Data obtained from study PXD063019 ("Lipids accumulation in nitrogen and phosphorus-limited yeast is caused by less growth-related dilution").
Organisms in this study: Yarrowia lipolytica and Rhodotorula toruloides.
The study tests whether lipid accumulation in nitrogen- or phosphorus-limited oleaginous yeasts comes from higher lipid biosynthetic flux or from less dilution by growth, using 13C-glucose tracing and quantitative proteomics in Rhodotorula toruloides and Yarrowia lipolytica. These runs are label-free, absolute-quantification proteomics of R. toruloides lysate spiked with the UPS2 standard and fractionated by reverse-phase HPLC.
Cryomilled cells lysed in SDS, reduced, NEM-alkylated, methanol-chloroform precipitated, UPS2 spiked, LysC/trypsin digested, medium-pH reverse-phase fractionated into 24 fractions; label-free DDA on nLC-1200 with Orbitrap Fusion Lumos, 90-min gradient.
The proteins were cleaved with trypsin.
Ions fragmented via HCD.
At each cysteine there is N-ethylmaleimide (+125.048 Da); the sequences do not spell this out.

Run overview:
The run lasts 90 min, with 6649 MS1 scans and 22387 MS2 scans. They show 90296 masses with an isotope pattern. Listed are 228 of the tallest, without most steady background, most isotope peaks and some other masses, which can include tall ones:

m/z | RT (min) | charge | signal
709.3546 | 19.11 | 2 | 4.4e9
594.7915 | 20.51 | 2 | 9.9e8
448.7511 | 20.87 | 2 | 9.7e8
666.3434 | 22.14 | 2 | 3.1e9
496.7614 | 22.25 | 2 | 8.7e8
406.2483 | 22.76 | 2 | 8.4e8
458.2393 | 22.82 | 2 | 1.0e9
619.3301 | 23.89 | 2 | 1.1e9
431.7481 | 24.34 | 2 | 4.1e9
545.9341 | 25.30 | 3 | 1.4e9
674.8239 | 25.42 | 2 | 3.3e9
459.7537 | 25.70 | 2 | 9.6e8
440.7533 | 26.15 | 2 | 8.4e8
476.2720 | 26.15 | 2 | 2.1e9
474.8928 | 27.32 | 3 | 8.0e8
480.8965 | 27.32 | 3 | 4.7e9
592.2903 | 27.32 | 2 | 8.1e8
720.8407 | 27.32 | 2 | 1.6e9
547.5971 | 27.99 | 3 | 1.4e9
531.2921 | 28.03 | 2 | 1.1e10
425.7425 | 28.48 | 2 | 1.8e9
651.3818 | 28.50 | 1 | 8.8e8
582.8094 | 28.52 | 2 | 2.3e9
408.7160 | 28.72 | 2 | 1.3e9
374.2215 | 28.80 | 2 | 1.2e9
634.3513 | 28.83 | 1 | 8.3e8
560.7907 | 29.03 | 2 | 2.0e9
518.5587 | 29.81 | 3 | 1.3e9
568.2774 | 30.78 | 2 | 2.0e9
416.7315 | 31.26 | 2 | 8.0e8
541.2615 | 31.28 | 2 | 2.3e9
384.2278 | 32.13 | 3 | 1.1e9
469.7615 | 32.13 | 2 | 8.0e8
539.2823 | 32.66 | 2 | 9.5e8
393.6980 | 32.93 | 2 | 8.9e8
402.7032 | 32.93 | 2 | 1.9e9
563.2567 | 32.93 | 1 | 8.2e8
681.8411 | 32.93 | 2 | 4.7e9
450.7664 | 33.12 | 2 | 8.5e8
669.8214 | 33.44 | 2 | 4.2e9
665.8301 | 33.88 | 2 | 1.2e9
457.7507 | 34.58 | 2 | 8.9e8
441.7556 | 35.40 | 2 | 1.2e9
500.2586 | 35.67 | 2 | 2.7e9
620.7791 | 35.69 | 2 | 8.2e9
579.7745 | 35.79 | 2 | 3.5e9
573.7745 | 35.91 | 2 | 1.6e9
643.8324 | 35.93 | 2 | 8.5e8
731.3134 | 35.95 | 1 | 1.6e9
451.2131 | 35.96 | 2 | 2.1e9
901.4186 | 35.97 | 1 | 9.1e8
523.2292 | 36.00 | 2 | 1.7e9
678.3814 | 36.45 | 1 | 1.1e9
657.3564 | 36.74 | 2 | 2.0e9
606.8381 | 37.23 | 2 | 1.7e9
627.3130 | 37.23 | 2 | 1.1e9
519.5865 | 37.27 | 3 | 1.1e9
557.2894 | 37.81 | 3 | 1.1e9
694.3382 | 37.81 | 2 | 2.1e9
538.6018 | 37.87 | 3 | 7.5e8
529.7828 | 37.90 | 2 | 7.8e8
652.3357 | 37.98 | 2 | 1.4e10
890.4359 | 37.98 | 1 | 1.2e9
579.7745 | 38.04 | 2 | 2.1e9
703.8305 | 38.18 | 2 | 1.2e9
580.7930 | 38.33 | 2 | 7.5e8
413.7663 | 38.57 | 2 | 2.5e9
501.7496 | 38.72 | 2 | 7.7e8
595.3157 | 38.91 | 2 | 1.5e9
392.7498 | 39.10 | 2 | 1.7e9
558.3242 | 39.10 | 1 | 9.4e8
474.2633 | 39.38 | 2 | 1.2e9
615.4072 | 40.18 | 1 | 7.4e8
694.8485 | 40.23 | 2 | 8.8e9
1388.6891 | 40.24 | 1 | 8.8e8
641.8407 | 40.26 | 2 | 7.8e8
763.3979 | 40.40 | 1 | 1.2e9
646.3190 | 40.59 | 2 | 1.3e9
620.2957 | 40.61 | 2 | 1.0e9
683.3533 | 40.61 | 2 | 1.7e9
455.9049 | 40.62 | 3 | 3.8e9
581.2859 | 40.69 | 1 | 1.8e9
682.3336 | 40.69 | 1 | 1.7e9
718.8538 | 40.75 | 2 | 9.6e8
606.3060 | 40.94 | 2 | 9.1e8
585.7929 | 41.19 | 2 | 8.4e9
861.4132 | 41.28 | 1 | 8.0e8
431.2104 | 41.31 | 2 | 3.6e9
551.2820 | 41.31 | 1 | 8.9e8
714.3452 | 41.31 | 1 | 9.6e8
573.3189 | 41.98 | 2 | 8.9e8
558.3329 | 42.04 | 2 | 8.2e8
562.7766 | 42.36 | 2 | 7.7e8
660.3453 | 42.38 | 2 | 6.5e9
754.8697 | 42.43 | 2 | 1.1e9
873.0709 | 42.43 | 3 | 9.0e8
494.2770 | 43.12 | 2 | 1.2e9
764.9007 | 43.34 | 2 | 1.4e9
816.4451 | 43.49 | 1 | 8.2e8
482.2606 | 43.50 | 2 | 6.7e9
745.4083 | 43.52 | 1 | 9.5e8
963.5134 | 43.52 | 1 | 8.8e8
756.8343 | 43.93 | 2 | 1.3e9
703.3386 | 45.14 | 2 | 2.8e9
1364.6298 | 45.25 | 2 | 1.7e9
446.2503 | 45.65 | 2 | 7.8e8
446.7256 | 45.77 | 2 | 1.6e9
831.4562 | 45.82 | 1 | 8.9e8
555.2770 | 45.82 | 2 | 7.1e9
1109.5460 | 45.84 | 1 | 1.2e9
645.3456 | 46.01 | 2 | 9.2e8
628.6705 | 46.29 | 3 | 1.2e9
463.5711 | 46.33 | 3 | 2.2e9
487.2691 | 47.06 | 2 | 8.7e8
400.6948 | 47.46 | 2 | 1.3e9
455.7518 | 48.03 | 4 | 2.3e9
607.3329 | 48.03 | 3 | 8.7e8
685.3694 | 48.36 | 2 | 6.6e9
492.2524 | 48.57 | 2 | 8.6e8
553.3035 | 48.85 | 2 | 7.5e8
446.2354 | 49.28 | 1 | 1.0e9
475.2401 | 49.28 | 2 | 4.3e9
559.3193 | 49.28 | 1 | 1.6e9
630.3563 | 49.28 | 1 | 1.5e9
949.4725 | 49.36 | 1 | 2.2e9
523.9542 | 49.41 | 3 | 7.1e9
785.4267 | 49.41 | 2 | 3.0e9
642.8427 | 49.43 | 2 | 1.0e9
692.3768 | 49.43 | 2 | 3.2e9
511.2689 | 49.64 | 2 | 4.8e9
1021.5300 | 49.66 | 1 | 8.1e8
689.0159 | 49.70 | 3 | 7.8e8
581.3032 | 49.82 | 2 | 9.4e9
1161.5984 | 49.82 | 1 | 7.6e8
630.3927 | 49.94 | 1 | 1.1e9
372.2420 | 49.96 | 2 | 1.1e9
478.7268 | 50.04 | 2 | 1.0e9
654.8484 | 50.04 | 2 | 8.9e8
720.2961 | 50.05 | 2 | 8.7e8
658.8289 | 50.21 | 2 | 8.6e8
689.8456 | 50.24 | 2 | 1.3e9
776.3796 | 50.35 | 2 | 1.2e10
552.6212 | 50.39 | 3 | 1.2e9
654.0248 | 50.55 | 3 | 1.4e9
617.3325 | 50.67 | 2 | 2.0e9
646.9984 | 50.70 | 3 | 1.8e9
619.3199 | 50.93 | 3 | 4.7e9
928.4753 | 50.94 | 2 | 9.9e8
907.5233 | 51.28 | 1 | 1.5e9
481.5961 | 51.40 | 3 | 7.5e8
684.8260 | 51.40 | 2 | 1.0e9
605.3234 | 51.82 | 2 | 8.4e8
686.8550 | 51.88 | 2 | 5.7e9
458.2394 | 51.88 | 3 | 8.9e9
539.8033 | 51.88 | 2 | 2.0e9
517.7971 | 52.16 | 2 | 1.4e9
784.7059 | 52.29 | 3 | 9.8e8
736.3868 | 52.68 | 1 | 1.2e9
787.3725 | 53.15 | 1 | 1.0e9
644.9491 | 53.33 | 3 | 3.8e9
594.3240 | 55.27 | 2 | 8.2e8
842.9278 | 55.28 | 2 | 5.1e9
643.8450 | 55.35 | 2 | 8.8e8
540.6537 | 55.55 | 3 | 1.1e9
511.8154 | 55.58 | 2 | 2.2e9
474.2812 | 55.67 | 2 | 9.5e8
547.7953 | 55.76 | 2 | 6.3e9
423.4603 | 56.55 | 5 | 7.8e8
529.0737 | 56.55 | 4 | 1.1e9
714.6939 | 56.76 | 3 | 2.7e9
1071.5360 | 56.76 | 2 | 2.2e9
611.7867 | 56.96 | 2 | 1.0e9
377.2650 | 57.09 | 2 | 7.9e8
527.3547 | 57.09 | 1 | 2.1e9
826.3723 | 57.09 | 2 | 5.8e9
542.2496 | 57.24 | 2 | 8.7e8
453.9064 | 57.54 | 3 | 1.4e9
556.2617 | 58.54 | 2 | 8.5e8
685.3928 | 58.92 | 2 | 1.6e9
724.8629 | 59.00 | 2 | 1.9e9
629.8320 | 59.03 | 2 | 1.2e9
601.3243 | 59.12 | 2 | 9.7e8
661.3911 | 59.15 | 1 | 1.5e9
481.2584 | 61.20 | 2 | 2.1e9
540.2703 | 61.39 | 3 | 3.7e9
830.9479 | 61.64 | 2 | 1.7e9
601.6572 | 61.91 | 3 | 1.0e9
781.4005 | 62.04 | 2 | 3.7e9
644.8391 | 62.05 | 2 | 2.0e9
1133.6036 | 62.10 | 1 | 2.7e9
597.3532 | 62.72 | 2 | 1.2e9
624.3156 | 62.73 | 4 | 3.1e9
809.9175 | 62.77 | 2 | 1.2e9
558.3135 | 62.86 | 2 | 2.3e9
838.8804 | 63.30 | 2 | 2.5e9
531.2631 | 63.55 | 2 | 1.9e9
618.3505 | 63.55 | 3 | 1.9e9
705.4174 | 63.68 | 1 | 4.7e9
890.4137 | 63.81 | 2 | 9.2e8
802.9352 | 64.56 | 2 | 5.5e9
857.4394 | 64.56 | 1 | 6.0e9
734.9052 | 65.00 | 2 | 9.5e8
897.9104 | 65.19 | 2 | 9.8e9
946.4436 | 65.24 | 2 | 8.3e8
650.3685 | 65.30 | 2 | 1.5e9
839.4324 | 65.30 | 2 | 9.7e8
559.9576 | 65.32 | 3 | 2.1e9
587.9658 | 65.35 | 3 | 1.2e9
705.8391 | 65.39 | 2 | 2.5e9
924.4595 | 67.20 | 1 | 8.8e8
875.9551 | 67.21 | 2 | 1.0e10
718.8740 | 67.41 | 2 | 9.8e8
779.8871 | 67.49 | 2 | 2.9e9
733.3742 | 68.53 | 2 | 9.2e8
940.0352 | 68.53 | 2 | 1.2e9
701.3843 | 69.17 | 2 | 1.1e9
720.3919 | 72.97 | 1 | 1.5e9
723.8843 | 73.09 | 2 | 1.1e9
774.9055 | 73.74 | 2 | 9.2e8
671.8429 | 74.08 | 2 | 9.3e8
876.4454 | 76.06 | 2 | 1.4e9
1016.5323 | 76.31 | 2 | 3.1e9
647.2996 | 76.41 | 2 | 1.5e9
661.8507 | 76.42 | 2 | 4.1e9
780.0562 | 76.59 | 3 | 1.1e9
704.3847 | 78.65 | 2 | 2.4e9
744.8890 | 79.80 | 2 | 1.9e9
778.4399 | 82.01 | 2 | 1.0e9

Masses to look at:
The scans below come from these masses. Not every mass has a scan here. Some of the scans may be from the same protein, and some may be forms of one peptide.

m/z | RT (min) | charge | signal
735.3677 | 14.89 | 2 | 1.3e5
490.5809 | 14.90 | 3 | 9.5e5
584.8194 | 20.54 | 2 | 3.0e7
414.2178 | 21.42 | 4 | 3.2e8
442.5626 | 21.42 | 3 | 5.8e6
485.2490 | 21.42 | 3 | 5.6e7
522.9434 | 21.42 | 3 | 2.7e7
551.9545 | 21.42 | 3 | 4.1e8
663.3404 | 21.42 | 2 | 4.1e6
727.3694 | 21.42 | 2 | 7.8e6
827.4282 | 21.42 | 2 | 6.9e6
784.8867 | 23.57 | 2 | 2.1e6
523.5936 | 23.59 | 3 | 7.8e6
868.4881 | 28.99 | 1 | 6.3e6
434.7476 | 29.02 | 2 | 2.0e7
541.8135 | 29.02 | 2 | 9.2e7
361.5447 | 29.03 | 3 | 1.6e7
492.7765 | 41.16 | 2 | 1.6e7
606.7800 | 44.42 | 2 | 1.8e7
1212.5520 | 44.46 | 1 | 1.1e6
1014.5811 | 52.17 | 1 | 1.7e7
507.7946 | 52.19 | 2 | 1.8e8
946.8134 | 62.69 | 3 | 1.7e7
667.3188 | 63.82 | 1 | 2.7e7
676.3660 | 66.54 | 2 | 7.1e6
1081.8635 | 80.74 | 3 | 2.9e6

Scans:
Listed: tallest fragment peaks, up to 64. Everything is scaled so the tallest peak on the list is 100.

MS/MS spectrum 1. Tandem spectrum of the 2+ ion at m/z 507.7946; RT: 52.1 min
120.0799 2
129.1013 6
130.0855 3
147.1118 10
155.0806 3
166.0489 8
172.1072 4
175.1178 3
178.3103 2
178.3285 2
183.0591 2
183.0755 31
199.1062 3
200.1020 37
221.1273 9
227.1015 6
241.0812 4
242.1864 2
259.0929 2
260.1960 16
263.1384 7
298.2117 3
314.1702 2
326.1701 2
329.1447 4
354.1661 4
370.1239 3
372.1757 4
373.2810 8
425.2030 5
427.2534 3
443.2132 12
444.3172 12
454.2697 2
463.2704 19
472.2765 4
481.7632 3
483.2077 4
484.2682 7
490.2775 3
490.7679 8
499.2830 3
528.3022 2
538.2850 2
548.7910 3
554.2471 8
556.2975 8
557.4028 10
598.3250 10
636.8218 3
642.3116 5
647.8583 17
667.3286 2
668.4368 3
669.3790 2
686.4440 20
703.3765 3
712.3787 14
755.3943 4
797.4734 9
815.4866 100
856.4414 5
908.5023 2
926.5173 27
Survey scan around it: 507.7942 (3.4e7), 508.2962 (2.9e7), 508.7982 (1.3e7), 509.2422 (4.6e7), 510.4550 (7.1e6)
Matched peaks: y1 = 147.11, y2 = 260.20, y3 = 373.28, y4 = 444.32, y5 = 557.40, y6 = 686.44, y7 = 815.49, y8++ = 472.28, b2 = 200.10, b3 = 329.14, b6 = 642.31, b7 = 755.39, y1-H2O = 129.10, y1-NH3 = 130.09, y2-H2O = 242.19, y6-H2O = 668.44, y7-H2O = 797.47, y8-NH3 = 926.52, y8-H2O++ = 463.27, b2-NH3 = 183.08, b5-NH3 = 554.25, a2 = 172.11, p-NH3++ = 499.28, internal EE-H2O = 241.08, internal EE = 259.09, internal LAI = 298.21, internal ELA = 314.17, internal EEL-H2O = 354.17, internal EEL = 372.18, internal ELAI = 427.25, internal EELA = 443.21
First choice: AQEELAILK (very high, 99%)
From: a variant or close relative of Endoplasmic reticulum transmembrane protein (Rt10032_c22g6548, A0A511KQA1)

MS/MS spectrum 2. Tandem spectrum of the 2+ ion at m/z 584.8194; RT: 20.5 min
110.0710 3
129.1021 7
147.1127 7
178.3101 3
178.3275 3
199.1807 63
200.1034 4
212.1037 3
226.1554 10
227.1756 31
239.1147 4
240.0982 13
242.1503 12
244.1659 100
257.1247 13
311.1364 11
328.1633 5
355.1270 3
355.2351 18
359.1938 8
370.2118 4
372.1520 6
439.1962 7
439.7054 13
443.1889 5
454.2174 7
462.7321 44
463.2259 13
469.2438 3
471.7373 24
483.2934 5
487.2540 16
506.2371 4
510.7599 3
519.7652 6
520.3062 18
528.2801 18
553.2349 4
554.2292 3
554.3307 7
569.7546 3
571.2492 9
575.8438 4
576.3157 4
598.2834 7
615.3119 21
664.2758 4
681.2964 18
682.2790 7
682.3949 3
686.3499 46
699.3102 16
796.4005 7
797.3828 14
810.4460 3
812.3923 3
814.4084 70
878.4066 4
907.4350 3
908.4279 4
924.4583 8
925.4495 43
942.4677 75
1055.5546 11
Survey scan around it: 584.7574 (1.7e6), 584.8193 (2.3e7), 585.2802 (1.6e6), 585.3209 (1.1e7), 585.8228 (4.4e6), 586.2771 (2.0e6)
Matched peaks: y1 = 147.11, y2 = 244.17, y3 = 359.19, y4 = 487.25, y5 = 615.31, y6 = 686.35, y7 = 814.41, y8 = 942.47, y8++ = 471.74, y9 = 1055.55, y9++ = 528.28, b2 = 227.18, b3 = 355.24, b4 = 483.29, b5 = 554.33, b6 = 682.39, b7 = 810.45, y1-H2O = 129.10, y2-H2O = 226.16, y4-H2O = 469.24, y5-NH3 = 598.28, y7-H2O = 796.40, y7-NH3 = 797.38, y8-H2O = 924.46, y8-NH3 = 925.45, y8-H2O++ = 462.73, y8-NH3++ = 463.23, y9-NH3++ = 519.77, a2 = 199.18, p-NH3++ = 576.32, internal QA = 200.10, internal LQ = 242.15, internal QQ = 257.12, internal QQA = 328.16, internal LQQ = 370.21, internal QQD = 372.15, internal AQQD = 443.19
First choice: ILQQAQQDPK (very high, 99%)
From: BY PROTMAP: gi|472583649|gb|EMS21273.1| stress-induced-phosphoprotein 1 [Rhodosporidium toruloides NP11] gi|647403308|emb|CDR49450.1| RHTO0S26e02036g1_1 [Rhodosporidium toruloides] (FGENESH: predicted gene_4.209, A0A0K3CDB1)

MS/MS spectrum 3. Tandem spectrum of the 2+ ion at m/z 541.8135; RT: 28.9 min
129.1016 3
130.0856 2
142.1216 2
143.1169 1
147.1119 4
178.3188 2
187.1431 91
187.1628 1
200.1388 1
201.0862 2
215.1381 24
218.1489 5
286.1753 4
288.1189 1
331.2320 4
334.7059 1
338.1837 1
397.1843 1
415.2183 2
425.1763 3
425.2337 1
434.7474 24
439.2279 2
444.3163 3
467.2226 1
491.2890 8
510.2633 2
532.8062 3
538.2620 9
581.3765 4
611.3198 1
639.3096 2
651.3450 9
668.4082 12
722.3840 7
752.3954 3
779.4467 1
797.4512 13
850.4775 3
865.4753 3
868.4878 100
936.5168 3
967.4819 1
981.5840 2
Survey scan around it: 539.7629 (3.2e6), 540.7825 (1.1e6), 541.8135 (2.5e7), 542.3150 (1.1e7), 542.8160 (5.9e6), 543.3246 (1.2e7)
Matched peaks: y1 = 147.11, y2 = 218.15, y3 = 331.23, y4 = 444.32, y5 = 581.38, y6 = 668.41, y6++ = 334.71, y7 = 797.45, y8 = 868.49, y8++ = 434.75, y9++ = 491.29, b2 = 215.14, b3 = 286.18, b4 = 415.22, b6 = 639.31, b7 = 752.40, b8 = 865.48, b9 = 936.52, y1-H2O = 129.10, y1-NH3 = 130.09, y2-H2O = 200.14, y7-H2O = 779.45, y8-H2O = 850.48, a2 = 187.14, p-H2O++ = 532.81, internal AE = 201.09, internal AES = 288.12, internal SHI = 338.18, internal AESH = 425.18, internal ESHI = 467.22
First choice: TIAESHIIAK (very high, 99%)
From: Endoplasmic reticulum transmembrane protein (Rt10032_c22g6548, A0A511KQA1)

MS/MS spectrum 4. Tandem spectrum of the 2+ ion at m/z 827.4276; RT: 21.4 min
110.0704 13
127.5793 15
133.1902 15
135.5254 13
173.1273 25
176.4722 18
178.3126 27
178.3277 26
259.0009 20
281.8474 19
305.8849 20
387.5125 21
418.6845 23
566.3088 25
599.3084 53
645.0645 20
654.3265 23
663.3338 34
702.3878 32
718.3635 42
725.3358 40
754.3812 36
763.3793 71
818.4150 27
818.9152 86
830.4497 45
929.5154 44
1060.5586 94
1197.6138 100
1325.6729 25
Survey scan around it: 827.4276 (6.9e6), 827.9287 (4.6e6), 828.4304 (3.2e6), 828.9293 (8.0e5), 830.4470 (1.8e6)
Matched peaks: y6 = 702.39, y7 = 830.45, y8 = 929.52, y9 = 1060.56, y10 = 1197.61, y10++ = 599.31, y11 = 1325.67, y11++ = 663.33, b6 = 725.34, b13++ = 754.38, y11-H2O++ = 654.33, y12-H2O++ = 718.36, a2 = 173.13, p-H2O++ = 818.42, p-NH3++ = 818.92, H immonium = 110.07
First choice: SLQQHMVQNEGVRK (very high, 99%)
From: BY PROTMAP: gi|472583649|gb|EMS21273.1| stress-induced-phosphoprotein 1 [Rhodosporidium toruloides NP11] gi|647403308|emb|CDR49450.1| RHTO0S26e02036g1_1 [Rhodosporidium toruloides] (FGENESH: predicted gene_4.209, A0A0K3CDB1)

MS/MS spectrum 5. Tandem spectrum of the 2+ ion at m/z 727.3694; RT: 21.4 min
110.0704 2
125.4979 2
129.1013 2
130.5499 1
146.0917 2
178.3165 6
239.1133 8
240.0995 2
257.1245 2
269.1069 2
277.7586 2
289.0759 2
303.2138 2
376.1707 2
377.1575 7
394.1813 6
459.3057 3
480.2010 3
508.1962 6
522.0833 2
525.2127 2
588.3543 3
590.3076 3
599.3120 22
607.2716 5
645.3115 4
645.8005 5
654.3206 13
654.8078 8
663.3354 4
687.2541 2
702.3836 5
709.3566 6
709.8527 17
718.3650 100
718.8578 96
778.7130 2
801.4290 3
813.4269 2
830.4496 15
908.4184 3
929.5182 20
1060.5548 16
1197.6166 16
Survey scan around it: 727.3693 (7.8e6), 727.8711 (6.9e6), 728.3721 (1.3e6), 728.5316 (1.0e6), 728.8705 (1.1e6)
Against scan 4, this peptide measures about 200.12 Da lighter. The two peak together, so the shorter may have broken off the longer in the ion source. Recurring here: scan 4's y6, y7, y8, y9, y10, y10++ and y11++. Moved by the same mass, divided by the ion's charge: scan 4's b13++ to 654.32 (b11++ here).
Matched peaks: y2 = 303.21, y4 = 459.31, y5 = 588.35, y6 = 702.38, y7 = 830.45, y8 = 929.52, y9 = 1060.55, y10 = 1197.62, y10++ = 599.31, y11++ = 663.34, b2 = 257.12, b3 = 394.18, b11++ = 654.32, y1-H2O = 129.10, y7-NH3 = 813.43, y10-H2O++ = 590.31, b2-H2O = 239.11, b2-NH3 = 240.10, b3-H2O = 376.17, b3-NH3 = 377.16, b4-NH3 = 508.20, b5-NH3 = 607.27, b11-H2O++ = 645.31, b11-NH3++ = 645.80, p-H2O++ = 718.37, p-NH3++ = 718.86, internal HM = 269.11, H immonium = 110.07
First choice: QQHMVQNEGVRK (very high, 99%)
From: BY PROTMAP: gi|472583649|gb|EMS21273.1| stress-induced-phosphoprotein 1 [Rhodosporidium toruloides NP11] gi|647403308|emb|CDR49450.1| RHTO0S26e02036g1_1 [Rhodosporidium toruloides] (FGENESH: predicted gene_4.209, A0A0K3CDB1)

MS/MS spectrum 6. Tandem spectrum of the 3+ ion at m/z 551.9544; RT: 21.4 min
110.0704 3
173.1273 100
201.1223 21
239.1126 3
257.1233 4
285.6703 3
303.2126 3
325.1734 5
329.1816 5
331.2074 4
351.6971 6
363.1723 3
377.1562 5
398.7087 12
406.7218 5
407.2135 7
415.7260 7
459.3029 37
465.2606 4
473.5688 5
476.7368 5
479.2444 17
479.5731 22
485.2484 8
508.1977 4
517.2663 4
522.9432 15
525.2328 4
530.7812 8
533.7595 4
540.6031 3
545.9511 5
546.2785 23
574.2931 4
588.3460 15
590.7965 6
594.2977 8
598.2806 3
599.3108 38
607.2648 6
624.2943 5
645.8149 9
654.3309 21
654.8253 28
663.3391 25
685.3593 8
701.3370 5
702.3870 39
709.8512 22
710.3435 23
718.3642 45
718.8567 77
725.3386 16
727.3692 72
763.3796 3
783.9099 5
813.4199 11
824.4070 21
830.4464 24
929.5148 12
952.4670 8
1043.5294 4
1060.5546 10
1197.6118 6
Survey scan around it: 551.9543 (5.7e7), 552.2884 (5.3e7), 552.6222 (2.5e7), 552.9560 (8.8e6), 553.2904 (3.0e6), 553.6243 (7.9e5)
The same neutral mass as scan 4, in a different charge state and at about the same time. Recurring here: that scan's b6, y6, y7, y8, y9, y10, y10++ and y11++.
Matched peaks: y2 = 303.21, y4 = 459.30, y5 = 588.35, y6 = 702.39, y6++ = 351.70, y7 = 830.45, y7++ = 415.73, y8 = 929.51, y8++ = 465.26, y9 = 1060.55, y9++ = 530.78, y10 = 1197.61, y10++ = 599.31, y11++ = 663.34, y12++ = 727.37, y12+++ = 485.25, y13++ = 783.91, y13+++ = 522.94, b2 = 201.12, b3 = 329.18, b5 = 594.30, b6 = 725.34, b6++ = 363.17, b7 = 824.41, b8 = 952.47, b8++ = 476.74, b9++ = 533.76, b10++ = 598.28, y5-H2O++ = 285.67, y6-NH3 = 685.36, y7-NH3 = 813.42, y7-H2O++ = 406.72, y7-NH3++ = 407.21, y9-NH3 = 1043.53, y10-NH3++ = 590.80, y11-H2O++ = 654.33, y11-NH3++ = 654.83, y12-H2O++ = 718.36, y12-NH3++ = 718.86, a2 = 173.13, p-H2O+++ = 545.95, p-NH3+++ = 546.28, internal QQ = 257.12, H immonium = 110.07
First choice: SLQQHMVQNEGVRK (very high, 99%)
From: BY PROTMAP: gi|472583649|gb|EMS21273.1| stress-induced-phosphoprotein 1 [Rhodosporidium toruloides NP11] gi|647403308|emb|CDR49450.1| RHTO0S26e02036g1_1 [Rhodosporidium toruloides] (FGENESH: predicted gene_4.209, A0A0K3CDB1)

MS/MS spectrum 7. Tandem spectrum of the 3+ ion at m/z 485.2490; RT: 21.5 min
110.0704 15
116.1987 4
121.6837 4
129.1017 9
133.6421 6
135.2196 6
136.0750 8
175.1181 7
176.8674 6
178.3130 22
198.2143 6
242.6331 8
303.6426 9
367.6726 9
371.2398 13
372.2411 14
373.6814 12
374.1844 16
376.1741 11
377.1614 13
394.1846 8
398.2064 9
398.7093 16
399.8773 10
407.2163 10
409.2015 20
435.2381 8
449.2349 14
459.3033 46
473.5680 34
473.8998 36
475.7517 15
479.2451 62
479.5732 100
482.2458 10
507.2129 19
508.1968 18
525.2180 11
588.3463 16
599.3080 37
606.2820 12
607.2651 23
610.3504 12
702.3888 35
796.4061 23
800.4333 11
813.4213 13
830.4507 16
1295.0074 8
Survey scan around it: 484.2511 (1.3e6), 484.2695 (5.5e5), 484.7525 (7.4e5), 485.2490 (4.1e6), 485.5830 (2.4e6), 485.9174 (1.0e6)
The same neutral mass as scan 5, at another charge and at about the same time. Shared peaks include that scan's b3, y4, y5, y6, y7 and y10++.
Matched peaks: y4 = 459.30, y5 = 588.35, y6 = 702.39, y7 = 830.45, y10++ = 599.31, y10+++ = 399.88, b3 = 394.18, b4 = 525.22, y1-H2O = 129.10, y7-NH3 = 813.42, y7-NH3++ = 407.22, b3-H2O = 376.17, b3-NH3 = 377.16, b4-H2O = 507.21, b4-NH3 = 508.20, b5-H2O = 606.28, b5-NH3 = 607.27, b5-H2O++ = 303.64, b6-H2O++ = 367.67, p-H2O+++ = 479.25, p-NH3+++ = 479.57, H immonium = 110.07
First choice: QQHMVQNEGVRK (very high, 99%)
From: BY PROTMAP: gi|472583649|gb|EMS21273.1| stress-induced-phosphoprotein 1 [Rhodosporidium toruloides NP11] gi|647403308|emb|CDR49450.1| RHTO0S26e02036g1_1 [Rhodosporidium toruloides] (FGENESH: predicted gene_4.209, A0A0K3CDB1)

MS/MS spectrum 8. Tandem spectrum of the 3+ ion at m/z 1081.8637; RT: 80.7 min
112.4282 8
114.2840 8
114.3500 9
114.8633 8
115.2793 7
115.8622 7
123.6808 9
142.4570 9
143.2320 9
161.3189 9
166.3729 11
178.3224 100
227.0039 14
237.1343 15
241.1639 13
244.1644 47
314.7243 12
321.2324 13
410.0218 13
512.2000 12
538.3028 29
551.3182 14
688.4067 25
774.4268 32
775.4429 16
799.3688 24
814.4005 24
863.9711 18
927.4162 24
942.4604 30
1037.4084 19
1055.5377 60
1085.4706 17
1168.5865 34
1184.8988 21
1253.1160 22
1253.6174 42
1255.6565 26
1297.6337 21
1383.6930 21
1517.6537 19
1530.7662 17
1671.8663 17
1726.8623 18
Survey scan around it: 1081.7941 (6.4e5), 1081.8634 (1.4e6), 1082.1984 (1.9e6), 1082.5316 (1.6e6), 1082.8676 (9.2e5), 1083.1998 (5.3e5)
Relative to scan 2, the neutral mass is about 2074.95 Da heavier. Shared peaks include scan 2's y2, y7, y8 and y9.
Matched peaks: y2 = 244.16, y7 = 814.40, y8 = 942.46, y9 = 1055.54, y11 = 1255.66, y12 = 1383.69, y13 = 1530.77, y15++ = 863.97, b7 = 799.37, b8 = 927.42, b10 = 1168.59, b13 = 1517.65
First choice: AMRDPEVQQIM[+15.9949]SDPVFQSILQQAQQDPK (high, 90%)
From: BY PROTMAP: gi|472583649|gb|EMS21273.1| stress-induced-phosphoprotein 1 [Rhodosporidium toruloides NP11] gi|647403308|emb|CDR49450.1| RHTO0S26e02036g1_1 [Rhodosporidium toruloides] (FGENESH: predicted gene_4.209, A0A0K3CDB1)

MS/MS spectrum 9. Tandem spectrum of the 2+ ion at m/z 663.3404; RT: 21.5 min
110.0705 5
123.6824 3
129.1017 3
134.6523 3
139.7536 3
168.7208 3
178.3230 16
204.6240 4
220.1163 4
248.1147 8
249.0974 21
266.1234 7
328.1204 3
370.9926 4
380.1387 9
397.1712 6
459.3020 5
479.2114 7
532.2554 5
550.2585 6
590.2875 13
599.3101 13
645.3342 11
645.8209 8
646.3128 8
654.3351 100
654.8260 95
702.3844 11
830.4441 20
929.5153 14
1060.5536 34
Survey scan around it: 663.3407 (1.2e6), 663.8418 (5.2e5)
Against scan 5, this peptide measures about 128.06 Da lighter. The two peak together, so the shorter may have broken off the longer in the ion source. The peaks in common include that scan's y4, y6, y7, y8, y9 and y10++. Shifted by that mass, divided by the ion's charge: that scan's b3 to 266.12 (b2 here), b11++ to 590.29 (b10++ here).
Matched peaks: y4 = 459.30, y6 = 702.38, y7 = 830.44, y8 = 929.52, y9 = 1060.55, y10++ = 599.31, b2 = 266.12, b10++ = 590.29, y1-H2O = 129.10, b2-H2O = 248.11, b2-NH3 = 249.10, b3-NH3 = 380.14, b4-NH3 = 479.21, p-H2O++ = 654.34, p-NH3++ = 654.83, H immonium = 110.07
First choice: QHMVQNEGVRK (very high, 99%)
From: BY PROTMAP: gi|472583649|gb|EMS21273.1| stress-induced-phosphoprotein 1 [Rhodosporidium toruloides NP11] gi|647403308|emb|CDR49450.1| RHTO0S26e02036g1_1 [Rhodosporidium toruloides] (FGENESH: predicted gene_4.209, A0A0K3CDB1)

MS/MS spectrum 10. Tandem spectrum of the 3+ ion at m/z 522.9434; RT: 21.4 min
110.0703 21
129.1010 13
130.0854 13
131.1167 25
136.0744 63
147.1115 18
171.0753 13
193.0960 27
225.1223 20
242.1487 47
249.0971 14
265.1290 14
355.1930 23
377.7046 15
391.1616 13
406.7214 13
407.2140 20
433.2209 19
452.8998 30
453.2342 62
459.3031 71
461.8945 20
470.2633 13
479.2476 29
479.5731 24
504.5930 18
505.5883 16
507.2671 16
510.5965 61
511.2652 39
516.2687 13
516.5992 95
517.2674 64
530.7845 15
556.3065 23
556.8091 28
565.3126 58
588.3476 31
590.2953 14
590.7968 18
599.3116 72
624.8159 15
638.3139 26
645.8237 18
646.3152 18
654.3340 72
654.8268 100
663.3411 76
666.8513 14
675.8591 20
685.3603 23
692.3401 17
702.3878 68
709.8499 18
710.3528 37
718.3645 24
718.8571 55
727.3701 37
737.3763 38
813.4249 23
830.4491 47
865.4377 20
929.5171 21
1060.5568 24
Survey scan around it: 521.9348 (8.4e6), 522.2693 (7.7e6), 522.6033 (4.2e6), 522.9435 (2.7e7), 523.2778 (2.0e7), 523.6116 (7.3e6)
Compared with scan 4, the neutral mass is about 87.03 Da lighter. The two peak together, so the shorter may have broken off the longer in the ion source. Recurring here: scan 4's y6, y7, y8, y9, y10++ and y11++. Shifted by that mass: that scan's b6 to 638.31 (b5 here).
Matched peaks: y1 = 147.11, y4 = 459.30, y5 = 588.35, y6 = 702.39, y7 = 830.45, y8 = 929.52, y9 = 1060.56, y9++ = 530.78, y10++ = 599.31, y11++ = 663.34, y12++ = 727.37, b2 = 242.15, b4 = 507.27, b5 = 638.31, b6 = 737.38, b7 = 865.44, b7++ = 433.22, y1-H2O = 129.10, y1-NH3 = 130.09, y6-NH3 = 685.36, y7-NH3 = 813.42, y7-H2O++ = 406.72, y7-NH3++ = 407.21, y10-NH3++ = 590.80, y11-H2O++ = 654.33, y11-NH3++ = 654.83, y12-H2O++ = 718.36, y12-NH3++ = 718.86, b2-NH3 = 225.12, p-NH3+++ = 517.27, H immonium = 110.07
First choice: LQQHMVQNEGVRK (very high, 99%)
From: BY PROTMAP: gi|472583649|gb|EMS21273.1| stress-induced-phosphoprotein 1 [Rhodosporidium toruloides NP11] gi|647403308|emb|CDR49450.1| RHTO0S26e02036g1_1 [Rhodosporidium toruloides] (FGENESH: predicted gene_4.209, A0A0K3CDB1)

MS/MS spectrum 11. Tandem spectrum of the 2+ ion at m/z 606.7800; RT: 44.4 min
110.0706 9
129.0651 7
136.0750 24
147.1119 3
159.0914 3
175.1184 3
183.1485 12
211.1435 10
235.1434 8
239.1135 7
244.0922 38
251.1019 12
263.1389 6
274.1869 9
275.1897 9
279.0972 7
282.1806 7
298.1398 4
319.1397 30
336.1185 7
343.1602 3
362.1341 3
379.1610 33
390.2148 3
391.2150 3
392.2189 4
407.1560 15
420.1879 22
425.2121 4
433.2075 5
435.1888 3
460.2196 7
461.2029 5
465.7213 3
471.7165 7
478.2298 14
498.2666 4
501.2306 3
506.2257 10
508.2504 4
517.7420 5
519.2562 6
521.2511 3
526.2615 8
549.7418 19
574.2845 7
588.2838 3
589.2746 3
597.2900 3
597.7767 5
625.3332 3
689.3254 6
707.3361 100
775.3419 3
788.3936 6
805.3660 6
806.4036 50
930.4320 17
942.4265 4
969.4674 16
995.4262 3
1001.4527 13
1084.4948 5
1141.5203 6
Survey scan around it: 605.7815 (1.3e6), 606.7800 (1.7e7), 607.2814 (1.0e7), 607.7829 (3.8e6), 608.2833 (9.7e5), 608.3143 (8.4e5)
Matched peaks: y2 = 319.14, y3 = 420.19, y4 = 519.26, y6 = 707.34, y7 = 806.40, y8 = 969.47, y9 = 1084.49, y10 = 1141.52, b2 = 129.07, b3 = 244.09, b4 = 407.16, b5 = 506.23, y6-H2O = 689.33, y7-H2O = 788.39, a4 = 379.16, a5 = 478.23, p-H2O++ = 597.78, internal YV-CO = 235.14, internal TH = 239.11, internal DY-CO = 251.10, internal YV = 263.14, internal DY = 279.10, internal GDY = 336.12, internal SVTH = 425.21, internal GDYV = 435.19, H immonium = 110.07, Y immonium = 136.08
First choice: AGDYVTSVTHY (very high, 99%)
From: BY PROTMAP: gi|472583649|gb|EMS21273.1| stress-induced-phosphoprotein 1 [Rhodosporidium toruloides NP11] gi|647403308|emb|CDR49450.1| RHTO0S26e02036g1_1 [Rhodosporidium toruloides] (FGENESH: predicted gene_4.209, A0A0K3CDB1)

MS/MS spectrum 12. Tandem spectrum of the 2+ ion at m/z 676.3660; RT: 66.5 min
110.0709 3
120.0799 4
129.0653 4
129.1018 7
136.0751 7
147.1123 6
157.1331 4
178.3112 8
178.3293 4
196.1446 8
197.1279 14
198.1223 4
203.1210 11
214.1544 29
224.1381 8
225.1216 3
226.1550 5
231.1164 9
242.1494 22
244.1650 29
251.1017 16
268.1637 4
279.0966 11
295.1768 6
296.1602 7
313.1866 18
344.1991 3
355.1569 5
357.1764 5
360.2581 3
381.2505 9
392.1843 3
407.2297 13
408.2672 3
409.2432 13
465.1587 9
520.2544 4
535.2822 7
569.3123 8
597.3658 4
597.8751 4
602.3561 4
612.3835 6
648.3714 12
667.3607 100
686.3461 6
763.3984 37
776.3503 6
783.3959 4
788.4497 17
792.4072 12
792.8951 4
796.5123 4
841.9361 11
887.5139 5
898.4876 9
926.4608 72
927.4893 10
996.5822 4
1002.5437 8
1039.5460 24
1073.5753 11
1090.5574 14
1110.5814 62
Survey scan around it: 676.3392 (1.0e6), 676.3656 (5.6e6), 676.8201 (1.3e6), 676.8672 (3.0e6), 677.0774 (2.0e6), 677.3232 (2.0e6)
Matched peaks: y1 = 147.11, y2 = 244.17, y3 = 407.23, y4 = 535.28, y5 = 648.37, y6 = 763.40, y7 = 926.46, y8 = 1039.55, y9 = 1110.58, b2 = 242.15, b3 = 313.19, y1-H2O = 129.10, y2-H2O = 226.16, b2-H2O = 224.14, b2-NH3 = 225.12, b3-H2O = 295.18, b3-NH3 = 296.16, b4-NH3 = 409.24, b6-H2O = 686.35, b8-H2O = 927.49, b9-H2O = 1090.56, a2 = 214.15, p-H2O++ = 667.36, internal YD-CO = 251.10, internal YD = 279.10, internal DIQ = 357.18, internal LYD = 392.18, Y immonium = 136.08
First choice: QLALYDIQYPK (very high, 99%)
From: THO complex subunit 2 (FGENESH: predicted gene_6.356, A0A0K3CF41)

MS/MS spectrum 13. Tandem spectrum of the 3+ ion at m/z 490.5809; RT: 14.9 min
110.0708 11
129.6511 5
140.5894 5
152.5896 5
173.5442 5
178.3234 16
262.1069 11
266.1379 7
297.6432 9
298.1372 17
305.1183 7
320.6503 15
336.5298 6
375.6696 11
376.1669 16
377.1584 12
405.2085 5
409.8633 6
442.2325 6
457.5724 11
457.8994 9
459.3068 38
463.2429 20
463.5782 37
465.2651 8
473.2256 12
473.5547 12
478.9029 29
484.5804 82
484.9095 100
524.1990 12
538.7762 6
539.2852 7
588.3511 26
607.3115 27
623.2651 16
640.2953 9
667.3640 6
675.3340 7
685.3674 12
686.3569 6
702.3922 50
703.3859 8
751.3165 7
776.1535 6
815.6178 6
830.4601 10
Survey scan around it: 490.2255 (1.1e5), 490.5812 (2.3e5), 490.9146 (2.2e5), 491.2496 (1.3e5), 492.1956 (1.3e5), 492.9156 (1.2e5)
Compared with scan 7, the neutral mass is about 16.00 Da heavier. Shared peaks include that scan's y4, y5, y6 and y7. Moved by the same mass, divided by the ion's charge: scan 7's y10++ to 607.31, y10+++ to 405.21.
Matched peaks: y4 = 459.31, y5 = 588.35, y6 = 702.39, y7 = 830.46, y8++ = 465.27, y9++ = 538.78, y10++ = 607.31, y10+++ = 405.21, b5 = 640.30, b5++ = 320.65, y6-NH3 = 685.37, b3-NH3 = 377.16, b4-NH3 = 524.20, b4-H2O++ = 262.11, b5-NH3 = 623.27, b6-NH3 = 751.32, b6-H2O++ = 375.67, b6-NH3++ = 376.17, p-H2O+++ = 484.58, p-NH3+++ = 484.91, H immonium = 110.07
First choice: QQHM[+15.9949]VQNEGVRK (very high, 98%)
From: BY PROTMAP: gi|472583649|gb|EMS21273.1| stress-induced-phosphoprotein 1 [Rhodosporidium toruloides NP11] gi|647403308|emb|CDR49450.1| RHTO0S26e02036g1_1 [Rhodosporidium toruloides] (FGENESH: predicted gene_4.209, A0A0K3CDB1)

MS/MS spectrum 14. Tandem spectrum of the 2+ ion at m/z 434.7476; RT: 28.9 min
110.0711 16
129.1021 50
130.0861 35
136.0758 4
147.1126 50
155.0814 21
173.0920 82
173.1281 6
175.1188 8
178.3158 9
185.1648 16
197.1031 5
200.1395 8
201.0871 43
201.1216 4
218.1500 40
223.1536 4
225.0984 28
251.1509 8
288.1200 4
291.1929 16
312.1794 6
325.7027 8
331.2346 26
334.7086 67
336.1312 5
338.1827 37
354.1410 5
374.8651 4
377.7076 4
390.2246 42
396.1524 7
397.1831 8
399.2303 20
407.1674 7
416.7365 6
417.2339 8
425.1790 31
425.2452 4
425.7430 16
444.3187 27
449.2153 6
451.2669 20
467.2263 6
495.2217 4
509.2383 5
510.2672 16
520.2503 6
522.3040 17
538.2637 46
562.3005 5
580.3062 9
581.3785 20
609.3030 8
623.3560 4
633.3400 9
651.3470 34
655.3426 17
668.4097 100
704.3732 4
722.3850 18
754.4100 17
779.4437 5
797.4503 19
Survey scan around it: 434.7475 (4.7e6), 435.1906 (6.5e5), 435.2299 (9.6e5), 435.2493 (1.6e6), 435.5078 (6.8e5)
Relative to scan 3, the neutral mass is about 214.13 Da lighter. The two peak together, so the shorter may have broken off the longer in the ion source. Recurring here: scan 3's y1, y2, y3, y4, y5, y6, y6++ and y7. Shifted by that mass: that scan's b4 to 201.09 (b2 here), b6 to 425.18 (b4 here), b7 to 538.26 (b5 here), b8 to 651.35 (b6 here), b9 to 722.39 (b7 here).
Matched peaks: y1 = 147.11, y2 = 218.15, y3 = 331.23, y4 = 444.32, y5 = 581.38, y5++ = 291.19, y6 = 668.41, y6++ = 334.71, y7 = 797.45, y7++ = 399.23, b2 = 201.09, b3 = 288.12, b4 = 425.18, b5 = 538.26, b6 = 651.35, b7 = 722.39, y1-H2O = 129.10, y1-NH3 = 130.09, y2-H2O = 200.14, y2-NH3 = 201.12, y6-H2O++ = 325.70, y7-H2O = 779.44, y7-H2O++ = 390.22, b4-H2O = 407.17, b5-H2O = 520.25, b6-H2O = 633.34, b7-H2O = 704.37, a2 = 173.09, a4 = 397.18, a5 = 510.27, a6 = 623.36, p-H2O++ = 425.74, internal SH-CO = 197.10, internal HI-CO = 223.15, internal SH = 225.10, internal HI = 251.15, internal ESH-H2O = 336.13, internal SHI = 338.18, internal ESH = 354.14, internal SHII = 451.27, internal ESHI = 467.23, H immonium = 110.07
First choice: AESHIIAK (very high, 99%)
From: Endoplasmic reticulum transmembrane protein (Rt10032_c22g6548, A0A511KQA1)

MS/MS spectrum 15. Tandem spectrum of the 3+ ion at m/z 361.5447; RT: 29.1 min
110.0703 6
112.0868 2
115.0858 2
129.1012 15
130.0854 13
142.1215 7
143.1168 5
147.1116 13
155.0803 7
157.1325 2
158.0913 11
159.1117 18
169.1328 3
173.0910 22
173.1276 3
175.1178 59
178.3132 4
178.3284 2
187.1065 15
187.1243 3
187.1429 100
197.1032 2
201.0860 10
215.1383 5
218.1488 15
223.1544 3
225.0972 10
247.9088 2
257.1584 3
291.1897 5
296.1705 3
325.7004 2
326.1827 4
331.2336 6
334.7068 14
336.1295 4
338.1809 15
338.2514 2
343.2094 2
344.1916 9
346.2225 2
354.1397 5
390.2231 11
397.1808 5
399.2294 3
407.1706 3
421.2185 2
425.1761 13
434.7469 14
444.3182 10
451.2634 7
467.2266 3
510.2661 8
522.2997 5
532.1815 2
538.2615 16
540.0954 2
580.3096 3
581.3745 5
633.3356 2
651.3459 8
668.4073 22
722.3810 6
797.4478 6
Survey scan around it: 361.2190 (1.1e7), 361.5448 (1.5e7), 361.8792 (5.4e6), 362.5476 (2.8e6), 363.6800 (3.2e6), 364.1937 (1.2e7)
Same neutral mass as scan 3, in a different charge state and at about the same time. The peaks in common include scan 3's y2, y3, y4, y5, y6, y6++, y7 and y8++.
Matched peaks: y1 = 147.11, y2 = 218.15, y3 = 331.23, y4 = 444.32, y5 = 581.37, y5++ = 291.19, y6 = 668.41, y6++ = 334.71, y7 = 797.45, y7++ = 399.23, y8++ = 434.75, b2 = 215.14, y1-H2O = 129.10, y1-NH3 = 130.09, y6-H2O++ = 325.70, y7-H2O++ = 390.22, a2 = 187.14, internal AE-CO = 173.09, internal SH-CO = 197.10, internal AE = 201.09, internal SH = 225.10, internal ESH-H2O = 336.13, internal SHI = 338.18, internal ESH = 354.14, internal AESH = 425.18, internal SHII = 451.26, internal ESHI = 467.23, H immonium = 110.07
First choice: TIAESHIIAK (very high, 99%)
From: Endoplasmic reticulum transmembrane protein (Rt10032_c22g6548, A0A511KQA1)

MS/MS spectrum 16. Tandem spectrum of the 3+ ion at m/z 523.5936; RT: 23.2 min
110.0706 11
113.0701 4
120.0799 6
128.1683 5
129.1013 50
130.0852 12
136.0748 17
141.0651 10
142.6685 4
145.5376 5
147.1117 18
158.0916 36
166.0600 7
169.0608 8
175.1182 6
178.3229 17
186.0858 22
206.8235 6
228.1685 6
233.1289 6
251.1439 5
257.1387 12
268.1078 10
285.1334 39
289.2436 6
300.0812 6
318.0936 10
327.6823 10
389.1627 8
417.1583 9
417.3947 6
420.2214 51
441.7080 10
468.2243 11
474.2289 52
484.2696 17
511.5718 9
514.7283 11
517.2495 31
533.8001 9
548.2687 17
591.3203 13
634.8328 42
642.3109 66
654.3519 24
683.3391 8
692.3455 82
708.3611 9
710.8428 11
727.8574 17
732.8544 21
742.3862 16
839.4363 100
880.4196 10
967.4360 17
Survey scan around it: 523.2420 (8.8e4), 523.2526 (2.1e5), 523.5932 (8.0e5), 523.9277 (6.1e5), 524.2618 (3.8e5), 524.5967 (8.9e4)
Matched peaks: y1 = 175.12, y5++ = 251.14, y8 = 742.39, y9 = 839.44, y9++ = 420.22, y10++ = 484.27, y11++ = 533.80, y12++ = 591.32, y13++ = 634.83, y14++ = 692.35, y15++ = 727.86, b2 = 186.09, y14-H2O++ = 683.34, b2-NH3 = 169.06, a2 = 158.09, internal VK = 228.17, internal DSD-H2O = 300.08, internal DSD = 318.09, internal DSDV = 417.16
First choice: NADSDVKPPSGPAASR (very high, 99%)
From: THO complex subunit 2 (FGENESH: predicted gene_6.356, A0A0K3CF41)

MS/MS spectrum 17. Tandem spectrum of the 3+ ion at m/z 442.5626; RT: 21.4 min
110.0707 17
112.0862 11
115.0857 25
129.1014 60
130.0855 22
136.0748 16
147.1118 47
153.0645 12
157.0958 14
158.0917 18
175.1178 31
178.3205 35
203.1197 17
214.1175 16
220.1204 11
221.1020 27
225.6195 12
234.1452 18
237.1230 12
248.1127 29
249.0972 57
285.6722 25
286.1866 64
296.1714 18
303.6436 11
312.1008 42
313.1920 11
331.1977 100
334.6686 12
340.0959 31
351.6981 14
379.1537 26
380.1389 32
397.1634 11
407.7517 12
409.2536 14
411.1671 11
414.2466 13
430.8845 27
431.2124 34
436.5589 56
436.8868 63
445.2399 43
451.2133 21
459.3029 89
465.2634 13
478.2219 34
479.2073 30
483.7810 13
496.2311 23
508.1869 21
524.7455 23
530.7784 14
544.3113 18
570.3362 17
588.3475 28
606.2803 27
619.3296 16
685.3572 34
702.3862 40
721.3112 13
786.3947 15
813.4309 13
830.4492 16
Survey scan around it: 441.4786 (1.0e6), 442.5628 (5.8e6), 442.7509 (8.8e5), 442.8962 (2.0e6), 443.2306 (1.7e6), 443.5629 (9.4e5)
Same neutral mass as scan 9, in a different charge state and at about the same time. Shared peaks include that scan's y4, y6 and y7.
Matched peaks: y1 = 147.11, y4 = 459.30, y5 = 588.35, y6 = 702.39, y6++ = 351.70, y7 = 830.45, y8++ = 465.26, y9++ = 530.78, b3 = 397.16, b4 = 496.23, y1-H2O = 129.10, y1-NH3 = 130.09, y2-NH3 = 286.19, y5-H2O = 570.34, y5-H2O++ = 285.67, y6-NH3 = 685.36, y7-NH3 = 813.43, b2-H2O = 248.11, b2-NH3 = 249.10, b3-H2O = 379.15, b3-NH3 = 380.14, b4-H2O = 478.22, b4-NH3 = 479.21, b5-H2O = 606.28, b5-H2O++ = 303.64, b6-NH3 = 721.31, p-H2O+++ = 436.56, p-NH3+++ = 436.89, internal GV = 157.10, H immonium = 110.07, R-NH3 immonium = 112.09
First choice: QHMVQNEGVRK (very high, 99%)
From: BY PROTMAP: gi|472583649|gb|EMS21273.1| stress-induced-phosphoprotein 1 [Rhodosporidium toruloides NP11] gi|647403308|emb|CDR49450.1| RHTO0S26e02036g1_1 [Rhodosporidium toruloides] (FGENESH: predicted gene_4.209, A0A0K3CDB1)

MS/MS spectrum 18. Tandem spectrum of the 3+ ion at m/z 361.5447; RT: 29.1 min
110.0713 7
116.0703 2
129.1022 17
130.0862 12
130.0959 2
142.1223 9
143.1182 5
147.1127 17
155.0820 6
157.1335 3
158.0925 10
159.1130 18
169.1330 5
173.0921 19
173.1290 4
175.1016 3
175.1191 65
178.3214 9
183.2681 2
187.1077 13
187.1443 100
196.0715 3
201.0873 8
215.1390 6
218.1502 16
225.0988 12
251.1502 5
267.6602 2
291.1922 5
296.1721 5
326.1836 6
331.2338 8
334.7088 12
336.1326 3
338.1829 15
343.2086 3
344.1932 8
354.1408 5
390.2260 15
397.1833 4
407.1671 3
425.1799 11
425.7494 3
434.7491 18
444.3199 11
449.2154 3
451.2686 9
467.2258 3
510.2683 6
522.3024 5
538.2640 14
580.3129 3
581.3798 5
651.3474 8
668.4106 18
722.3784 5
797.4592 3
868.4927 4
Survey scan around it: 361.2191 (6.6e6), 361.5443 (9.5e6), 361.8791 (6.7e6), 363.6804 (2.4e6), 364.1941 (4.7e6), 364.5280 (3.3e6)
The same precursor as scan 15 and at about the same time. The peaks in common include scan 15's y3, y4, y5, y5++, y6, y6++, y7 and y8++.
Matched peaks: y1 = 147.11, y2 = 218.15, y3 = 331.23, y4 = 444.32, y5 = 581.38, y5++ = 291.19, y6 = 668.41, y6++ = 334.71, y7 = 797.46, y8 = 868.49, y8++ = 434.75, b2 = 215.14, y1-H2O = 129.10, y1-NH3 = 130.09, y7-H2O++ = 390.23, y8-H2O++ = 425.75, a2 = 187.14, internal AE-CO = 173.09, internal AE = 201.09, internal SH = 225.10, internal HI = 251.15, internal ESH-H2O = 336.13, internal SHI = 338.18, internal ESH = 354.14, internal AESH = 425.18, internal SHII = 451.27, internal ESHI = 467.23, H immonium = 110.07
First choice: TIAESHIIAK (very high, 99%)
From: Endoplasmic reticulum transmembrane protein (Rt10032_c22g6548, A0A511KQA1)

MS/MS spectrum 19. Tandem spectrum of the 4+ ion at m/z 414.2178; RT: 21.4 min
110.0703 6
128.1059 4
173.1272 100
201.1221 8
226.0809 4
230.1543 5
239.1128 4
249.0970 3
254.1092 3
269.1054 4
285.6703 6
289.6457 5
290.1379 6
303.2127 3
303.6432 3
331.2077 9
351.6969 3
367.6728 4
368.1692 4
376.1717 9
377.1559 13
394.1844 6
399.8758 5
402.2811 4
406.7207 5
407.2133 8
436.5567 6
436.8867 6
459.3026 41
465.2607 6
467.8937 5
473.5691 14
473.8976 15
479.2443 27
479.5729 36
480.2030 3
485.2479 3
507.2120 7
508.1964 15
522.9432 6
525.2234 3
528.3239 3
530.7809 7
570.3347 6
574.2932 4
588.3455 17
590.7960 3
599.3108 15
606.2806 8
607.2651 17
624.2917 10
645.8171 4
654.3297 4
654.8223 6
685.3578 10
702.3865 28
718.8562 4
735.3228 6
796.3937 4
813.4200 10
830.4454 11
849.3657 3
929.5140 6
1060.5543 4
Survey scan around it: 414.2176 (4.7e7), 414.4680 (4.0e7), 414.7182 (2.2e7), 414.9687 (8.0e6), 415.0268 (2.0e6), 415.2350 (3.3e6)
The same neutral mass as scan 6, in a different charge state and at about the same time. Recurring here: scan 6's y7, y8, y8++, y9, y9++, y10++, y12+++ and y13+++.
Matched peaks: y2 = 303.21, y3 = 402.28, y4 = 459.30, y4++ = 230.15, y5 = 588.35, y6 = 702.39, y6++ = 351.70, y7 = 830.45, y8 = 929.51, y8++ = 465.26, y9 = 1060.55, y9++ = 530.78, y10++ = 599.31, y10+++ = 399.88, y12+++ = 485.25, y13+++ = 522.94, b2 = 201.12, y5-H2O = 570.33, y5-H2O++ = 285.67, y6-NH3 = 685.36, y7-NH3 = 813.42, y7-H2O++ = 406.72, y7-NH3++ = 407.21, y10-NH3++ = 590.80, y11-H2O++ = 654.33, y11-NH3++ = 654.82, y12-NH3++ = 718.86, a2 = 173.13, internal HM = 269.11, internal QQH = 394.18, internal QQHM = 525.22, H immonium = 110.07
First choice: SLQQHMVQNEGVRK (very high, 99%)
From: BY PROTMAP: gi|472583649|gb|EMS21273.1| stress-induced-phosphoprotein 1 [Rhodosporidium toruloides NP11] gi|647403308|emb|CDR49450.1| RHTO0S26e02036g1_1 [Rhodosporidium toruloides] (FGENESH: predicted gene_4.209, A0A0K3CDB1)

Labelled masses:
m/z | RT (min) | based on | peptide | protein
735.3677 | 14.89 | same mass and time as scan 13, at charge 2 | QQHM[+15.9949]VQNEGVRK | BY PROTMAP: gi|472583649|gb|EMS21273.1| stress-induced-phosphoprotein 1 [Rhodosporidium toruloides NP11] gi|647403308|emb|CDR49450.1| RHTO0S26e02036g1_1 [Rhodosporidium toruloides] (A0A0K3CDB1)
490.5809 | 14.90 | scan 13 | QQHM[+15.9949]VQNEGVRK | BY PROTMAP: gi|472583649|gb|EMS21273.1| stress-induced-phosphoprotein 1 [Rhodosporidium toruloides NP11] gi|647403308|emb|CDR49450.1| RHTO0S26e02036g1_1 [Rhodosporidium toruloides] (A0A0K3CDB1)
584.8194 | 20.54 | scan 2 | ILQQAQQDPK | BY PROTMAP: gi|472583649|gb|EMS21273.1| stress-induced-phosphoprotein 1 [Rhodosporidium toruloides NP11] gi|647403308|emb|CDR49450.1| RHTO0S26e02036g1_1 [Rhodosporidium toruloides] (A0A0K3CDB1)
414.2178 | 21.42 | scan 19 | SLQQHMVQNEGVRK | BY PROTMAP: gi|472583649|gb|EMS21273.1| stress-induced-phosphoprotein 1 [Rhodosporidium toruloides NP11] gi|647403308|emb|CDR49450.1| RHTO0S26e02036g1_1 [Rhodosporidium toruloides] (A0A0K3CDB1)
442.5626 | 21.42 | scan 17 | QHMVQNEGVRK | BY PROTMAP: gi|472583649|gb|EMS21273.1| stress-induced-phosphoprotein 1 [Rhodosporidium toruloides NP11] gi|647403308|emb|CDR49450.1| RHTO0S26e02036g1_1 [Rhodosporidium toruloides] (A0A0K3CDB1)
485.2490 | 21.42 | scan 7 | QQHMVQNEGVRK | BY PROTMAP: gi|472583649|gb|EMS21273.1| stress-induced-phosphoprotein 1 [Rhodosporidium toruloides NP11] gi|647403308|emb|CDR49450.1| RHTO0S26e02036g1_1 [Rhodosporidium toruloides] (A0A0K3CDB1)
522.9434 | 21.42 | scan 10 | LQQHMVQNEGVRK | BY PROTMAP: gi|472583649|gb|EMS21273.1| stress-induced-phosphoprotein 1 [Rhodosporidium toruloides NP11] gi|647403308|emb|CDR49450.1| RHTO0S26e02036g1_1 [Rhodosporidium toruloides] (A0A0K3CDB1)
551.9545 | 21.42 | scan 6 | SLQQHMVQNEGVRK | BY PROTMAP: gi|472583649|gb|EMS21273.1| stress-induced-phosphoprotein 1 [Rhodosporidium toruloides NP11] gi|647403308|emb|CDR49450.1| RHTO0S26e02036g1_1 [Rhodosporidium toruloides] (A0A0K3CDB1)
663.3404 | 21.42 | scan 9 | QHMVQNEGVRK | BY PROTMAP: gi|472583649|gb|EMS21273.1| stress-induced-phosphoprotein 1 [Rhodosporidium toruloides NP11] gi|647403308|emb|CDR49450.1| RHTO0S26e02036g1_1 [Rhodosporidium toruloides] (A0A0K3CDB1)
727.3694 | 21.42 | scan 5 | QQHMVQNEGVRK | BY PROTMAP: gi|472583649|gb|EMS21273.1| stress-induced-phosphoprotein 1 [Rhodosporidium toruloides NP11] gi|647403308|emb|CDR49450.1| RHTO0S26e02036g1_1 [Rhodosporidium toruloides] (A0A0K3CDB1)
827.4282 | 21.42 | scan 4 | SLQQHMVQNEGVRK | BY PROTMAP: gi|472583649|gb|EMS21273.1| stress-induced-phosphoprotein 1 [Rhodosporidium toruloides NP11] gi|647403308|emb|CDR49450.1| RHTO0S26e02036g1_1 [Rhodosporidium toruloides] (A0A0K3CDB1)
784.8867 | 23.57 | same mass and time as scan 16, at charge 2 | NADSDVKPPSGPAASR | THO complex subunit 2 (A0A0K3CF41)
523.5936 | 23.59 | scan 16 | NADSDVKPPSGPAASR | THO complex subunit 2 (A0A0K3CF41)
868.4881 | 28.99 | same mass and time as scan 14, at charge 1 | AESHIIAK | Endoplasmic reticulum transmembrane protein (A0A511KQA1)
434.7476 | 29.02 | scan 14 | AESHIIAK | Endoplasmic reticulum transmembrane protein (A0A511KQA1)
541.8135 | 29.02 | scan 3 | TIAESHIIAK | Endoplasmic reticulum transmembrane protein (A0A511KQA1)
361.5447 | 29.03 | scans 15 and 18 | TIAESHIIAK | Endoplasmic reticulum transmembrane protein (A0A511KQA1)
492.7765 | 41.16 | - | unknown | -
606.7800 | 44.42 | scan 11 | AGDYVTSVTHY | BY PROTMAP: gi|472583649|gb|EMS21273.1| stress-induced-phosphoprotein 1 [Rhodosporidium toruloides NP11] gi|647403308|emb|CDR49450.1| RHTO0S26e02036g1_1 [Rhodosporidium toruloides] (A0A0K3CDB1)
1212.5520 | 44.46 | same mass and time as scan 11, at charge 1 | AGDYVTSVTHY | BY PROTMAP: gi|472583649|gb|EMS21273.1| stress-induced-phosphoprotein 1 [Rhodosporidium toruloides NP11] gi|647403308|emb|CDR49450.1| RHTO0S26e02036g1_1 [Rhodosporidium toruloides] (A0A0K3CDB1)
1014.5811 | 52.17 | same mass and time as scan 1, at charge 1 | AQEELAILK | a variant or close relative of Endoplasmic reticulum transmembrane protein (A0A511KQA1)
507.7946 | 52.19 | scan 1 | AQEELAILK | a variant or close relative of Endoplasmic reticulum transmembrane protein (A0A511KQA1)
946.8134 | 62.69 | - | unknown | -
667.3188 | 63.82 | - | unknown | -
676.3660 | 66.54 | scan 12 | QLALYDIQYPK | THO complex subunit 2 (A0A0K3CF41)
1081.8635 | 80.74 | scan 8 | AMRDPEVQQIM[+15.9949]SDPVFQSILQQAQQDPK | BY PROTMAP: gi|472583649|gb|EMS21273.1| stress-induced-phosphoprotein 1 [Rhodosporidium toruloides NP11] gi|647403308|emb|CDR49450.1| RHTO0S26e02036g1_1 [Rhodosporidium toruloides] (A0A0K3CDB1)

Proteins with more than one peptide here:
- Scans 1, 3, 14, 15 and 18: 3 peptides of Endoplasmic reticulum transmembrane protein (Rt10032_c22g6548, A0A511KQA1) or of its close relatives.
- Scans 2, 4, 5, 6, 7, 8, 9, 10, 11, 13, 17 and 19: 7 peptides of BY PROTMAP: gi|472583649|gb|EMS21273.1| stress-induced-phosphoprotein 1 [Rhodosporidium toruloides NP11] gi|647403308|emb|CDR49450.1| RHTO0S26e02036g1_1 [Rhodosporidium toruloides] (FGENESH: predicted gene_4.209, A0A0K3CDB1). These scans cover residues 157-167 and 278-319 of its 335 residues.
- Scans 12 and 16: 2 peptides of THO complex subunit 2 (FGENESH: predicted gene_6.356, A0A0K3CF41). These scans cover residues 1140-1150 and 1506-1521 of its 1998 residues.